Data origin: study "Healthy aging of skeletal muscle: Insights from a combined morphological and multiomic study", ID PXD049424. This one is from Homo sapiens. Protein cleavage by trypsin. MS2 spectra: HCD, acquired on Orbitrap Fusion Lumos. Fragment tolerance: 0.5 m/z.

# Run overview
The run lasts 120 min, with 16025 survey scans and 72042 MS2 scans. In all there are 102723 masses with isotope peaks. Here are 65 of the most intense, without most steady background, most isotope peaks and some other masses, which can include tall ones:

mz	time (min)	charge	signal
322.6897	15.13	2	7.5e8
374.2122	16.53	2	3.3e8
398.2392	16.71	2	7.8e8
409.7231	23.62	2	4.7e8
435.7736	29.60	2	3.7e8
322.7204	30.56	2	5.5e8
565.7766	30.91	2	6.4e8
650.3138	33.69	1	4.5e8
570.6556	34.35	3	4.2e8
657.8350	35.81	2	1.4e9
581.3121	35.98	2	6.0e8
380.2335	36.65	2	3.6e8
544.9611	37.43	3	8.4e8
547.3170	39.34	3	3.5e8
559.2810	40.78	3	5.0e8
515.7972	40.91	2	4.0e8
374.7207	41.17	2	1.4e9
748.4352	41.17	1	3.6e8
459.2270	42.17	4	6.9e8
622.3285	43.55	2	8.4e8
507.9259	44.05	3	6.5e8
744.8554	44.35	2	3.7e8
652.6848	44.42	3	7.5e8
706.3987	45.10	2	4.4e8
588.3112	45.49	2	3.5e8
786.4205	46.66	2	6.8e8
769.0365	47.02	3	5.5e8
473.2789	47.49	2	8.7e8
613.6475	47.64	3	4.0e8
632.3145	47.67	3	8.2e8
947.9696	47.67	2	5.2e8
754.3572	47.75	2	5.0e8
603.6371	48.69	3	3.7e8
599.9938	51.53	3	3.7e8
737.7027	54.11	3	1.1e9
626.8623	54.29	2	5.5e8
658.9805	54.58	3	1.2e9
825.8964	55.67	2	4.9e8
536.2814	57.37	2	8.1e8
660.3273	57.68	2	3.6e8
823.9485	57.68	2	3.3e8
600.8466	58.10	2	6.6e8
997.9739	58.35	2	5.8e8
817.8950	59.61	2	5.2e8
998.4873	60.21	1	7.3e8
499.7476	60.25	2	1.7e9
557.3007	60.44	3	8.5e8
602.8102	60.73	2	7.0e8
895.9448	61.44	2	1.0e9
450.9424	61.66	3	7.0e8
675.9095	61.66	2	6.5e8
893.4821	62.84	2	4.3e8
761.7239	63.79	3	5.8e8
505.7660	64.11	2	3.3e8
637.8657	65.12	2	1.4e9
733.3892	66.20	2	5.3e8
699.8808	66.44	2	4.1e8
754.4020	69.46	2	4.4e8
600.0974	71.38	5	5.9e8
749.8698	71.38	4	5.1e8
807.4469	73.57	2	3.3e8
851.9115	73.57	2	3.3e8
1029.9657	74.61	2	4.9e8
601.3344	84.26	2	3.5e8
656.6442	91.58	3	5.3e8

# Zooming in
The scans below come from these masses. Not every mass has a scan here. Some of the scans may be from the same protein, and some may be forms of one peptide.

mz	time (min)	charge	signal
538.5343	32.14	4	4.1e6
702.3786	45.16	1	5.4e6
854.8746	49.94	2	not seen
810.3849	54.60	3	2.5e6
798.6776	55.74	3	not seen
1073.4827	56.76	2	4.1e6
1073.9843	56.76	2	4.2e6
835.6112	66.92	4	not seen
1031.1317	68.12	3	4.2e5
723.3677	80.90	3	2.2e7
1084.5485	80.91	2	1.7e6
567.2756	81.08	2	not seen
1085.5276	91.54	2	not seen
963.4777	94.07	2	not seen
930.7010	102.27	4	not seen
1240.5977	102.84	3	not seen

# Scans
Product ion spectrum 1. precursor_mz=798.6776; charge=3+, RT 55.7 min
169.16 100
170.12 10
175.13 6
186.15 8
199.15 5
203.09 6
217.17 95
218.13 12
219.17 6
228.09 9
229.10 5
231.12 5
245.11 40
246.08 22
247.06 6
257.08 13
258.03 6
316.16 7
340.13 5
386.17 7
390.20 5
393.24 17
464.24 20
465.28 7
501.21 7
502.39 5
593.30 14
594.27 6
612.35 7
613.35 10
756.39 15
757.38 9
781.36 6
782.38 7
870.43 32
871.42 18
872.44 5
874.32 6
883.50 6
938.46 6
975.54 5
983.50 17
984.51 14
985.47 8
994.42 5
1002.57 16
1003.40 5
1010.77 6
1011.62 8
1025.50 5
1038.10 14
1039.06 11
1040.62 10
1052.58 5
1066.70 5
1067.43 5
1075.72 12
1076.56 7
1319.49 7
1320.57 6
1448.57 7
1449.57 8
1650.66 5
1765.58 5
Plausible peptides:
- LMAGQEDSNGC[+305.0682]INYEAFVK	90%
Source protein: Myosin light chain 1/3, skeletal muscle isoform (MYL1, P05976) (or a close relative)
Annotated peaks: 217.17 is a2+, 228.09 is y2-H2O+ or b2-NH3+, 245.11 is b2+, 316.16 is b3+, 393.24 is y3+, 464.24 is y4+, 465.28 is y4+ iso1, 501.21 is b5+, 593.30 is y5+, 594.27 is y5+ iso1, 612.35 is b6-H2O+, 613.35 is b6-NH3+, 756.39 is y6+, 757.38 is y6+ iso1, 870.43 is y7+, 871.42 is y7+ iso1, 938.46 is y14-H2O++, 983.50 is y8+, 1002.57 is y15-H2O++, 1011.62 is y15++, 1075.72 is y17++, 1448.57 is y10+, 1449.57 is y10+ iso1

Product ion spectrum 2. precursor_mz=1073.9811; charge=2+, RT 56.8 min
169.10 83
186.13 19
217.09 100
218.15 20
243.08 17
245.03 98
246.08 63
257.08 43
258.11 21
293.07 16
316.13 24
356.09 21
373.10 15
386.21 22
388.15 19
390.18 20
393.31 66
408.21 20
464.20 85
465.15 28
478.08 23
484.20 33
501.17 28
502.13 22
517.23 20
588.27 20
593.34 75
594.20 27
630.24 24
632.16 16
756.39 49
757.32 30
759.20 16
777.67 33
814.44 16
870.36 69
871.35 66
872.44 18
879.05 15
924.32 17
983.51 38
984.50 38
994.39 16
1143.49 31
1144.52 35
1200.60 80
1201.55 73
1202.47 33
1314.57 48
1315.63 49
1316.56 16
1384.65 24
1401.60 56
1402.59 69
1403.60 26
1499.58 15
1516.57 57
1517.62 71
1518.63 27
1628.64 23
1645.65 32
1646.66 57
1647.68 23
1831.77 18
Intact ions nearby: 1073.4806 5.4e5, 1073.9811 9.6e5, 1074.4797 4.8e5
Plausible peptides:
- LMAGQEDSN[+0.9840]GC[+57.0215]INYEAFVK	40%
- LMAGQEDSNGC[+57.0215]INYEAFVK with an M+1 precursor	30%
- LMAGQEDSNGC[+57.0215]IN[+0.9840]YEAFVK	15%
Source protein: Myosin light chain 1/3, skeletal muscle isoform (MYL1, P05976) (or a close relative)
Annotated peaks (top candidate): 217.09 is a2+, 245.03 is b2+, 316.13 is b3+, 356.09 is b4-NH3+, 373.10 is b4+, 393.31 is y3+, 464.20 is y4+, 465.15 is y4+ iso1, 484.20 is b5-NH3+, 501.17 is b5+, 593.34 is y5+, 594.20 is y5+ iso1, 630.24 is b6+, 756.39 is y6+, 757.32 is y6+ iso1, 759.20 is y13++, 814.44 is b8-H2O+, 870.36 is y7+, 879.05 is y15-H2O++, 983.51 is y8+, 1143.49 is y9+, 1200.60 is y10+, 1201.55 is y10+ iso1, 1315.63 is y11+, 1316.56 is y11+ iso1, 1384.65 is y12-H2O+, 1402.59 is y12+, 1403.60 is y12+ iso1, 1499.58 is y13-H2O+, 1517.62 is y13+, 1518.63 is y13+ iso1, 1628.64 is y14-H2O+, 1646.66 is y14+, 1647.68 is y14+ iso1, 1831.77 is y16+

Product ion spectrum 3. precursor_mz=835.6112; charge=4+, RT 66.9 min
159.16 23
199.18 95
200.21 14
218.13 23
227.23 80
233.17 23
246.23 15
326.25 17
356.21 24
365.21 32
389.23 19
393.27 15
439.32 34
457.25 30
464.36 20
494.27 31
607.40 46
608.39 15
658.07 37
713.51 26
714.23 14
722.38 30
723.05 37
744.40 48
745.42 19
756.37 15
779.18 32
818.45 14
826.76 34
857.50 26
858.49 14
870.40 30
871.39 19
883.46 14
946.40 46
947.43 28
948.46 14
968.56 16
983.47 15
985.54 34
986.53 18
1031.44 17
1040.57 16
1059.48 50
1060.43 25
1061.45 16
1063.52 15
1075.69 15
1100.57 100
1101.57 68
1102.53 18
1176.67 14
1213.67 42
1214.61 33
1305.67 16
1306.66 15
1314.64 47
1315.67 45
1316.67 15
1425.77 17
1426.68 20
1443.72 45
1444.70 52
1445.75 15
Plausible peptides:
- MKEEEVEALMAGQEDSNGC[+305.0682]INYEAFVK	35%
Source protein: Myosin light chain 1/3, skeletal muscle isoform (MYL1, P05976), if the peptide is right
Annotated peaks: 246.23 is y2+, 389.23 is b3+, 393.27 is y3+, 464.36 is y4+, 756.37 is y6+, 857.50 is b7-H2O+, 858.49 is b7-H2O+ iso1, 870.40 is y7+, 871.39 is y7+ iso1, 946.40 is b8+ or b17++, 983.47 is y8+, 1059.48 is b9+, 1060.43 is b9+ iso1, 1075.69 is y17++

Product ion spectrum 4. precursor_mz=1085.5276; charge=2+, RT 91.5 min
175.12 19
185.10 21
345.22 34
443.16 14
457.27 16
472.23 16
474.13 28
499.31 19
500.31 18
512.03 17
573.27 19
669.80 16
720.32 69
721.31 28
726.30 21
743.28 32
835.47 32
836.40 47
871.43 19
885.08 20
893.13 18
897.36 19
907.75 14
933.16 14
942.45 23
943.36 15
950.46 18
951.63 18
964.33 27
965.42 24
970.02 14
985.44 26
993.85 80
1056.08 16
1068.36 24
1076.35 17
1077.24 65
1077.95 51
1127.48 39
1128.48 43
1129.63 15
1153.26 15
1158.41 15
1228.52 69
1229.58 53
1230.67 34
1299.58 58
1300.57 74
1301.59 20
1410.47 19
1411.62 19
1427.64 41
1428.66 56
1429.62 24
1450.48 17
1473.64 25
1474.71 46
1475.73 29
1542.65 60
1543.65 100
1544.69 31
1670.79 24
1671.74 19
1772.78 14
Plausible peptides:
- AISNNKDQATYEDFVEGLR	99%
Source protein: Myosin light chain 1/3, skeletal muscle isoform (MYL1, P05976)
Annotated peaks: 175.12 is y1+, 185.10 is b2+, 345.22 is y3+, 457.27 is y4-NH3+, 472.23 is a5+, 474.13 is y4+, 573.27 is y5+, 720.32 is y6+, 721.31 is y6+ iso1, 726.30 is b7-NH3+, 743.28 is b7+, 835.47 is y7+, 836.40 is y14++, 871.43 is b8+, 893.13 is y15++, 942.45 is b9+, 943.36 is b9+ iso1, 964.33 is y8+, 993.85 is y17++, 1076.35 is precursor-H2O++, 1127.48 is y9+, 1228.52 is y10+, 1229.58 is y10+ iso1, 1299.58 is y11+, 1427.64 is y12+, 1450.48 is b13+, 1542.65 is y13+, 1670.79 is y14+, 1671.74 is y14+ iso1

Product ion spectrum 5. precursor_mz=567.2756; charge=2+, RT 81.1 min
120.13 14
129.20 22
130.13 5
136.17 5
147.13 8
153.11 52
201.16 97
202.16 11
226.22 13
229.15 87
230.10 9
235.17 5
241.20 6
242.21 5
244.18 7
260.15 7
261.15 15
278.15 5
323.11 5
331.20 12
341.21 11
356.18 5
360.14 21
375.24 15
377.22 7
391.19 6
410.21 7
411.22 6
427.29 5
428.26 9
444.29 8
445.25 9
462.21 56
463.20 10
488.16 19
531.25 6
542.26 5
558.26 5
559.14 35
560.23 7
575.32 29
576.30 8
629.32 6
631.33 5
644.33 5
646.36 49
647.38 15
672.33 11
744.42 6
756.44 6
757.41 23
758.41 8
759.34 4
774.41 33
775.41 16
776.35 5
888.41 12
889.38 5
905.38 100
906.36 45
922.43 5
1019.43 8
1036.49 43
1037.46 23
Plausible peptides:
- PMMQAISNNK	99%
Source protein: Myosin light chain 1/3, skeletal muscle isoform (MYL1, P05976)
Annotated peaks: 129.20 is y1-H2O+, 147.13 is y1+, 201.16 is a2+, 229.15 is b2+, 244.18 is y2-NH3+, 261.15 is y2+, 360.14 is b3+, 375.24 is y3+, 444.29 is y4-H2O+ or y8-H2O++, 445.25 is y4-NH3+, 462.21 is y4+, 463.20 is y4+ iso1, 488.16 is b4+, 531.25 is a5+, 542.26 is b5-NH3+, 575.32 is y5+, 576.30 is y5+ iso1, 629.32 is y6-NH3+, 644.33 is a6+, 646.36 is y6+, 647.38 is y6+ iso1, 672.33 is b6+, 756.44 is y7-H2O+, 757.41 is y7-NH3+, 758.41 is y7-NH3+ iso1, 759.34 is b7+, 774.41 is y7+, 775.41 is y7+ iso1, 888.41 is y8-NH3+, 889.38 is y8-NH3+ iso1, 905.38 is y8+, 906.36 is y8+ iso1, 1019.43 is y9-NH3+, 1036.49 is y9+, 1037.46 is y9+ iso1

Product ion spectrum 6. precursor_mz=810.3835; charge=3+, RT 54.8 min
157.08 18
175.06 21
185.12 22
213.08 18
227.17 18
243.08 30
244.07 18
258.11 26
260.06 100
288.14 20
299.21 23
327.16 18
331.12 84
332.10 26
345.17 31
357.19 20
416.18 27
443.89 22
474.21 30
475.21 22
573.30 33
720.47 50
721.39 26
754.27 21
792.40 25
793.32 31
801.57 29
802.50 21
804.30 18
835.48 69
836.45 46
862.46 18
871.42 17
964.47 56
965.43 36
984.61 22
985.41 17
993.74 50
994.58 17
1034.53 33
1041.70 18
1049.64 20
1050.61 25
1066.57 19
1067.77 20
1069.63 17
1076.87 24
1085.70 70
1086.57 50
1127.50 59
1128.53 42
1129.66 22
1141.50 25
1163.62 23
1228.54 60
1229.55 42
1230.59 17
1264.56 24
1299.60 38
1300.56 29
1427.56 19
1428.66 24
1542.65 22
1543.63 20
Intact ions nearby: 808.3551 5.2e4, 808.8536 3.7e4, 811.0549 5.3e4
Relative to scan 4, this peptide measures about 259.09 Da heavier. Shared peaks include scan 4's y7+, y8+, y9+, y10+, y11+, y12+, y13+ and y17++.
Plausible peptides:
- MQAISNNKDQATYEDFVEGLR	99%
Source protein: Myosin light chain 1/3, skeletal muscle isoform (MYL1, P05976)
Annotated peaks: 157.08 is y1-H2O+, 175.06 is y1+, 243.08 is b2-NH3+, 260.06 is b2+, 288.14 is y2+, 327.16 is y3-H2O+, 331.12 is b3+, 345.17 is y3+, 416.18 is a4+, 474.21 is y4+, 573.30 is y5+, 720.47 is y6+, 721.39 is y6+ iso1, 835.48 is y7+, 836.45 is y7+ iso1, 964.47 is y8+, 965.43 is y8+ iso1, 984.61 is y17-H2O++, 993.74 is y17++, 1085.70 is y19++, 1127.50 is y9+, 1128.53 is y9+ iso1, 1228.54 is y10+, 1229.55 is y10+ iso1, 1299.60 is y11+, 1300.56 is y11+ iso1, 1427.56 is y12+, 1542.65 is y13+, 1543.63 is y13+ iso1

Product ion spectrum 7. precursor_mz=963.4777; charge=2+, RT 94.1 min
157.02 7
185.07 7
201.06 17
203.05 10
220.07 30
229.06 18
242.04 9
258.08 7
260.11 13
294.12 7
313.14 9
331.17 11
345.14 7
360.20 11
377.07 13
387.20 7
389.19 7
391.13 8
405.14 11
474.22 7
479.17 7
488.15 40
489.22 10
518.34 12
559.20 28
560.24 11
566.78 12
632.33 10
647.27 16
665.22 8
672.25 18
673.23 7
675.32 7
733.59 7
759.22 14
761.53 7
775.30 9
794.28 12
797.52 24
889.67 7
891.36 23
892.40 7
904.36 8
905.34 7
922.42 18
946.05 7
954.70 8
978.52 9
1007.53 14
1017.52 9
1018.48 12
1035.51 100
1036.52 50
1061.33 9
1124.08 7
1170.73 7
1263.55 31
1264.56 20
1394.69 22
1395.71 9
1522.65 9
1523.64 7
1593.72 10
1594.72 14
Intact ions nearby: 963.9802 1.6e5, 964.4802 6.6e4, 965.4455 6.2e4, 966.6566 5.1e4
Plausible peptides:
- KIEFEQFLPMMQAISN	99%
Source protein: Myosin light chain 1/3, skeletal muscle isoform (MYL1, P05976)
Annotated peaks: 203.05 is y2-NH3+, 220.07 is y2+, 242.04 is b2+, 387.20 is y4-NH3+, 518.34 is b4+, 566.78 is b9++, 632.33 is b10++, 647.27 is b5+, 775.30 is b6+, 794.28 is y7+, 797.52 is b13++, 891.36 is y8+, 892.40 is y8+ iso1, 904.36 is b7-H2O+, 922.42 is b7+, 954.70 is precursor-H2O++, 1007.53 is a8+, 1017.52 is b8-H2O+, 1018.48 is b8-NH3+, 1035.51 is b8+, 1036.52 is b8+ iso1, 1263.55 is b10+, 1264.56 is b10+ iso1, 1394.69 is b11+, 1395.71 is b11+ iso1, 1522.65 is b12+, 1523.64 is b12+ iso1, 1593.72 is b13+

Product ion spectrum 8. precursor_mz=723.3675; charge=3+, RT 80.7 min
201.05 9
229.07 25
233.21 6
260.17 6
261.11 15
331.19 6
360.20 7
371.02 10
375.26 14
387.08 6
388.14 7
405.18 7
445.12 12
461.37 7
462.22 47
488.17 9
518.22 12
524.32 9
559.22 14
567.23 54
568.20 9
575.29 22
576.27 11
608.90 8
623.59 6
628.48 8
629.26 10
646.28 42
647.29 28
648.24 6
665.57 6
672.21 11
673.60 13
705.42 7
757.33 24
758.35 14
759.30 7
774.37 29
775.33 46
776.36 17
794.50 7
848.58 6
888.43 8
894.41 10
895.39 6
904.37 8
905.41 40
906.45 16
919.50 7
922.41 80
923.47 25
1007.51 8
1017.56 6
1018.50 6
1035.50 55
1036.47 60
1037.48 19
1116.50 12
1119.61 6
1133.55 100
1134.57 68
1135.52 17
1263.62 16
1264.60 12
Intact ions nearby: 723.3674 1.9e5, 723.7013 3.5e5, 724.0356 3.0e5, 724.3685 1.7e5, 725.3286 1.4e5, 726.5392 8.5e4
Compared with scan 7, this peptide measures about 242.14 Da heavier. The peaks in common include that scan's b4+, b6+, b7+, b8+ and b10+. Moved by the same mass: scan 7's y2+ to 462.22 (y4+ here), y7+ to 1036.47 (y9+ here), y8+ to 1133.55 (y10+ here).
Plausible peptides:
- KIEFEQFLPMMQAISNNK	99%
Source protein: Myosin light chain 1/3, skeletal muscle isoform (MYL1, P05976)
Annotated peaks: 261.11 is y2+, 375.26 is y3+, 445.12 is y4-NH3+, 462.22 is y4+, 518.22 is b4+, 567.23 is y10++ or b9++, 575.29 is y5+, 576.27 is y5+ iso1, 629.26 is b5-H2O+ or y6-NH3+, 646.28 is y6+, 757.33 is b6-H2O+ or y7-NH3+, 774.37 is y7+, 775.33 is b6+, 776.36 is b6+ iso1, 888.43 is y8-NH3+ or b15-H2O++, 894.41 is a7+, 904.37 is b7-H2O+, 905.41 is y8+, 906.45 is y8+ iso1, 922.41 is b7+, 923.47 is b7+ iso1, 1007.51 is a8+, 1017.56 is b8-H2O+, 1035.50 is b8+, 1036.47 is y9+, 1037.48 is y9+ iso1, 1116.50 is y10-NH3+, 1133.55 is y10+, 1134.57 is y10+ iso1, 1263.62 is b10+, 1264.60 is b10+ iso1

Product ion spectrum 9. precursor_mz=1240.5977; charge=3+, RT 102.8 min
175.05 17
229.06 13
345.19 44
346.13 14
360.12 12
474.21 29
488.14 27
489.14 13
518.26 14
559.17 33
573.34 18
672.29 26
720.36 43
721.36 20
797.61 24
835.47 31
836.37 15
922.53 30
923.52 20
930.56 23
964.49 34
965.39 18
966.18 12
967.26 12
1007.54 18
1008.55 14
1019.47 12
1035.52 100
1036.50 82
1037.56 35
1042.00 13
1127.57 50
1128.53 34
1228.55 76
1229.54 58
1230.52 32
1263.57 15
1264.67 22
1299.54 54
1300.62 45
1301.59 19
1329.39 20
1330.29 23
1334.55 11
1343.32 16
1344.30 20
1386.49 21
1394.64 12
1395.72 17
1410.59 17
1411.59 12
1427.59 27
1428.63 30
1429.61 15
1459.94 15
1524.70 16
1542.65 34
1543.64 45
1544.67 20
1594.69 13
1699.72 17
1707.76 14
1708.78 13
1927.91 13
Relative to scan 6, this peptide measures about 1290.64 Da heavier. The peaks in common include that scan's y6+, y7+, y8+, y9+, y10+, y11+, y12+ and y13+.
Plausible peptides:
- KIEFEQFLPMMQAISNNK[+27.9949]DQATYEDFVEGLR	70%
- KIEFEQFLPMMQAIS[+27.9949]NNKDQATYEDFVEGLR	20%
Source protein: Myosin light chain 1/3, skeletal muscle isoform (MYL1, P05976)
Annotated peaks (top candidate): 175.05 is y1+, 345.19 is y3+, 474.21 is y4+, 518.26 is b4+, 573.34 is y5+, 672.29 is y17+++, 720.36 is y6+, 721.36 is y6+ iso1, 797.61 is b13++, 835.47 is y7+, 836.37 is y7+ iso1, 922.53 is b7+, 923.52 is b7+ iso1, 964.49 is y8+, 965.39 is y8+ iso1, 1007.54 is y17++ or a8+, 1035.52 is b8+, 1036.50 is b8+ iso1, 1127.57 is y9+, 1128.53 is y9+ iso1, 1228.55 is y10+, 1229.54 is y10+ iso1, 1263.57 is b10+, 1299.54 is y11+, 1300.62 is y11+ iso1, 1334.55 is y23-NH3++ or y23-H2O++, 1343.32 is y23++, 1394.64 is b11+, 1410.59 is y12-NH3+, 1411.59 is y12-NH3+ iso1, 1427.59 is y12+, 1428.63 is y12+ iso1, 1524.70 is y13-H2O+, 1542.65 is y13+, 1707.76 is b29-H2O++

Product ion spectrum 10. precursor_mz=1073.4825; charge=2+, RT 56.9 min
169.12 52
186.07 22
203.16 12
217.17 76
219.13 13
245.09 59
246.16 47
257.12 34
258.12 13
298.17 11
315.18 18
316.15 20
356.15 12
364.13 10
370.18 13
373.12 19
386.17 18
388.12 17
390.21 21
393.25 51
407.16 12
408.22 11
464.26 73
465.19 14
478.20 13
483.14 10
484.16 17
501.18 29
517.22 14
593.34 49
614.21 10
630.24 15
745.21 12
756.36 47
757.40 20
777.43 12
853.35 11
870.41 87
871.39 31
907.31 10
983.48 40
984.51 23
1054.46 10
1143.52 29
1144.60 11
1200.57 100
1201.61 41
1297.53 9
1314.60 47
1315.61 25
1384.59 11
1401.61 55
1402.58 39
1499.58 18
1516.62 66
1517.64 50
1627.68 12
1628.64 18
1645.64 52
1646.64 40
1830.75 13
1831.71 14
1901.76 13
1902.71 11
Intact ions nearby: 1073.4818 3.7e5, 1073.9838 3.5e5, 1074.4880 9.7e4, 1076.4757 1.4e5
Relative to scan 1, the neutral mass is about 248.06 Da lighter. Shared peaks include scan 1's b3+, b5+, y3+, y4+, y5+, y6+, y7+ and y8+. Shifted by that mass: that scan's y10+ to 1200.57.
Plausible peptides:
- LMAGQEDSNGC[+57.0215]INYEAFVK	99%
Source protein: Myosin light chain 1/3, skeletal muscle isoform (MYL1, P05976) (or a close relative)
Annotated peaks: 217.17 is a2+, 245.09 is b2+, 246.16 is y2+, 298.17 is b3-H2O+, 316.15 is b3+, 356.15 is b4-NH3+, 373.12 is b4+, 393.25 is y3+, 464.26 is y4+, 465.19 is y4+ iso1, 483.14 is b5-H2O+, 484.16 is b5-NH3+, 501.18 is b5+, 593.34 is y5+, 630.24 is b6+, 745.21 is b7+, 756.36 is y6+, 757.40 is y6+ iso1, 853.35 is y7-NH3+, 870.41 is y7+, 871.39 is y7+ iso1, 983.48 is y8+, 984.51 is y8+ iso1, 1143.52 is y9+, 1144.60 is y9+ iso1, 1200.57 is y10+, 1201.61 is y10+ iso1, 1297.53 is y11-NH3+, 1314.60 is y11+, 1315.61 is y11+ iso1, 1384.59 is y12-NH3+, 1401.61 is y12+, 1402.58 is y12+ iso1, 1499.58 is y13-NH3+, 1516.62 is y13+, 1517.64 is y13+ iso1, 1627.68 is y14-H2O+, 1628.64 is y14-NH3+, 1645.64 is y14+, 1646.64 is y14+ iso1, 1830.75 is y16+, 1831.71 is y16+ iso1, 1901.76 is y17+, 1902.71 is y17+ iso1

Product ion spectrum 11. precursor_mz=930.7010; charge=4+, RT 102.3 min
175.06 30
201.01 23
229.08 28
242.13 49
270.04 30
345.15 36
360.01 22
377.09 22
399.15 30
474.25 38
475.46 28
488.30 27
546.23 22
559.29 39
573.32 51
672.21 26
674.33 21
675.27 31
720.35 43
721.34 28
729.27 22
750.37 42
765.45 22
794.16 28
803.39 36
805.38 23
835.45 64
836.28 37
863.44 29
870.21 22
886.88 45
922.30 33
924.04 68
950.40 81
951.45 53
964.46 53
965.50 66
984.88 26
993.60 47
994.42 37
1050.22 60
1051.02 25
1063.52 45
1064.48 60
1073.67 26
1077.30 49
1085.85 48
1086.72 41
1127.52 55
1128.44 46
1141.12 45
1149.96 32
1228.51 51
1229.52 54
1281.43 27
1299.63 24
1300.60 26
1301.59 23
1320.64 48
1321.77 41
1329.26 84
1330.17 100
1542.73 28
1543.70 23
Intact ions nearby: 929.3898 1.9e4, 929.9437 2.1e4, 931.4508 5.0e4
Plausible peptides:
- [+27.9949]-KIEFEQFLPMMQAISNNKDQATYEDFVEGLR	45%
- K[+27.9949]IEFEQFLPMMQAISNNKDQATYEDFVEGLR	25%
Source protein: Myosin light chain 1/3, skeletal muscle isoform (MYL1, P05976), if the peptide is right
Annotated peaks (top candidate): 175.06 is y1+, 242.13 is a2+, 270.04 is b2+ or y2-H2O+, 345.15 is y3+, 399.15 is b3+, 474.25 is y4+, 546.23 is b4+, 573.32 is y5+, 675.27 is b5+, 720.35 is y6+, 803.39 is b6+, 835.45 is y7+, 836.28 is y7+ iso1, 950.40 is b7+, 951.45 is b7+ iso1, 964.46 is y8+, 984.88 is y17-NH3++ or y17-H2O++, 993.60 is y17++, 1050.22 is y18++, 1063.52 is b8+, 1085.85 is y19++, 1127.52 is y9+, 1128.44 is y9+ iso1, 1149.96 is y20++, 1228.51 is y10+, 1299.63 is y11+, 1329.26 is y23++, 1542.73 is y13+, 1543.70 is y13+ iso1

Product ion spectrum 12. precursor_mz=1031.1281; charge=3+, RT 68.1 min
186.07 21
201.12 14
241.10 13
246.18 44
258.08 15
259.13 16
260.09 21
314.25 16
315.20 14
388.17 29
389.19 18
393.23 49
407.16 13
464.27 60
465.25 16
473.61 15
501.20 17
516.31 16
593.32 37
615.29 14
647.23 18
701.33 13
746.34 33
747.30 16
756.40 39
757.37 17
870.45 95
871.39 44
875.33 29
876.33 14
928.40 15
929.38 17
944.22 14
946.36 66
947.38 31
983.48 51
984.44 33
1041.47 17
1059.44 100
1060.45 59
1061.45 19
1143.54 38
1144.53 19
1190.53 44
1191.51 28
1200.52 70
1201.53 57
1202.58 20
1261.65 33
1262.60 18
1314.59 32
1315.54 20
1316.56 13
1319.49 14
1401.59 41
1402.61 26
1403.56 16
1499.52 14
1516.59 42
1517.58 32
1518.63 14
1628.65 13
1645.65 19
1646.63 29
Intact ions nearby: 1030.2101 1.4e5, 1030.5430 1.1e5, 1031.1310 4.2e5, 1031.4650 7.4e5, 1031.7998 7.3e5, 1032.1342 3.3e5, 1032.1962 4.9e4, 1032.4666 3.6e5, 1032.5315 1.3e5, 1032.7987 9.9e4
Against scan 10, the neutral mass is about 945.41 Da heavier. Shared peaks include scan 10's y7+, y8+, y9+, y10+, y11+, y12+, y13+ and y14+. Moved by the same mass: that scan's b2+ to 1190.53 (b10+ here), b3+ to 1261.65 (b11+ here).
Plausible peptides:
- MKEEEVEALMAGQEDSNGC[+57.0215]INYEAFVK	99%
Source protein: Myosin light chain 1/3, skeletal muscle isoform (MYL1, P05976)
Annotated peaks: 246.18 is y2+, 260.09 is b2+, 393.23 is y3+, 464.27 is y4+, 465.25 is y4+ iso1, 473.61 is b8++, 501.20 is b4-NH3+, 593.32 is y5+, 647.23 is b5+, 701.33 is y12++, 746.34 is b6+, 747.30 is b6+ iso1, 756.40 is y6+, 757.37 is y6+ iso1, 870.45 is y7+, 871.39 is y7+ iso1, 875.33 is b7+, 876.33 is b7+ iso1, 928.40 is b8-H2O+, 929.38 is b8-NH3+, 946.36 is b8+ or b17++, 983.48 is y8+, 984.44 is y8+ iso1, 1041.47 is b9-H2O+, 1059.44 is b9+, 1060.45 is b9+ iso1, 1143.54 is y9+, 1144.53 is y9+ iso1, 1190.53 is b10+, 1191.51 is b10+ iso1, 1200.52 is y10+, 1201.53 is y10+ iso1, 1261.65 is b11+, 1262.60 is b11+ iso1, 1314.59 is y11+, 1315.54 is y11+ iso1, 1401.59 is y12+, 1402.61 is y12+ iso1, 1516.59 is y13+, 1517.58 is y13+ iso1, 1628.65 is y14-NH3+, 1645.65 is y14+

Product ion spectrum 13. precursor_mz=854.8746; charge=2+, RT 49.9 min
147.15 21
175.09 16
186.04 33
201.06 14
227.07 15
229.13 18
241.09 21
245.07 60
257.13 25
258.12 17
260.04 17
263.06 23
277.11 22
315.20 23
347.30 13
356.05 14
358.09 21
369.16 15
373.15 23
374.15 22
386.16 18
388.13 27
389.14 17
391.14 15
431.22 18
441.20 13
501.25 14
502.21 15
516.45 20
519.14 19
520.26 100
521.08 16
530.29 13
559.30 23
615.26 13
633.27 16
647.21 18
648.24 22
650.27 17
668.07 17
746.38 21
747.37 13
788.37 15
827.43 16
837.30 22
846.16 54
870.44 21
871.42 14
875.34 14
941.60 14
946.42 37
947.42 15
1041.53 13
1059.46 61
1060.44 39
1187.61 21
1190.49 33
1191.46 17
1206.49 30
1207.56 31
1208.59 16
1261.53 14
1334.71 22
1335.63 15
Relative to scan 12, this peptide measures about 1382.63 Da lighter. The peaks in common include that scan's b2+, b5+, b6+, b7+, b9+, b10+ and b11+. Moved by the same mass: scan 12's y14+ to 263.06 (y2+ here).
Plausible peptides:
- MKEEEVEALMAGQED	99%
Source protein: Myosin light chain 1/3, skeletal muscle isoform (MYL1, P05976)
Annotated peaks: 245.07 is y2-H2O+, 260.04 is b2+, 263.06 is y2+, 373.15 is y3-H2O+, 389.14 is b3+, 391.14 is y3+, 501.25 is b4-NH3+ or y5-H2O+, 519.14 is y5+, 647.21 is b5+, 650.27 is y6+, 746.38 is b6+, 747.37 is b6+ iso1, 788.37 is b14++, 846.16 is precursor-H2O++, 875.34 is b7+, 946.42 is b8+, 947.42 is b8+ iso1, 1041.53 is b9-H2O+, 1059.46 is b9+, 1060.44 is b9+ iso1, 1190.49 is b10+, 1191.46 is y11+, 1261.53 is b11+

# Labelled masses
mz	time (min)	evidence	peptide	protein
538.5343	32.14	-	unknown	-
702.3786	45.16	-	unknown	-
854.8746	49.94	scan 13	MKEEEVEALMAGQED	MYL1
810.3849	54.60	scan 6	MQAISNNKDQATYEDFVEGLR	MYL1
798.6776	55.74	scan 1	LMAGQEDSNGC[+305.0682]INYEAFVK	MYL1 (or a close relative)
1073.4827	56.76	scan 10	LMAGQEDSNGC[+57.0215]INYEAFVK	MYL1 (or a close relative)
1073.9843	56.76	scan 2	LMAGQEDSN[+0.9840]GC[+57.0215]INYEAFVK (modification uncertain)	MYL1 (or a close relative)
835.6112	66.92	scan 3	MKEEEVEALMAGQEDSNGC[+305.0682]INYEAFVK (only a guess)	MYL1, if the peptide is right
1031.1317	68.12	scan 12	MKEEEVEALMAGQEDSNGC[+57.0215]INYEAFVK	MYL1
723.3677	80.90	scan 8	KIEFEQFLPMMQAISNNK	MYL1
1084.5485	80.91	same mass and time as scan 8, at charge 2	KIEFEQFLPMMQAISNNK	MYL1
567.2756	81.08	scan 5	PMMQAISNNK	MYL1
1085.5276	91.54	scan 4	AISNNKDQATYEDFVEGLR	MYL1
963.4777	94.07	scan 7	KIEFEQFLPMMQAISN	MYL1
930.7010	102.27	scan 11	[+27.9949]-KIEFEQFLPMMQAISNNKDQATYEDFVEGLR (only a guess)	MYL1, if the peptide is right
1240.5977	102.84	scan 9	KIEFEQFLPMMQAISNNK[+27.9949]DQATYEDFVEGLR (site uncertain)	MYL1

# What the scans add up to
- Scans 1, 2, 4, 5, 6, 7, 8, 9, 10, 12 and 13: 9 peptides of Myosin light chain 1/3, skeletal muscle isoform (MYL1, P05976). These scans cover residues 107-137 and 163-189 of its 194 residues. 1 of the peptides could also come from a close relative. Scans 3 and 11 may belong here too.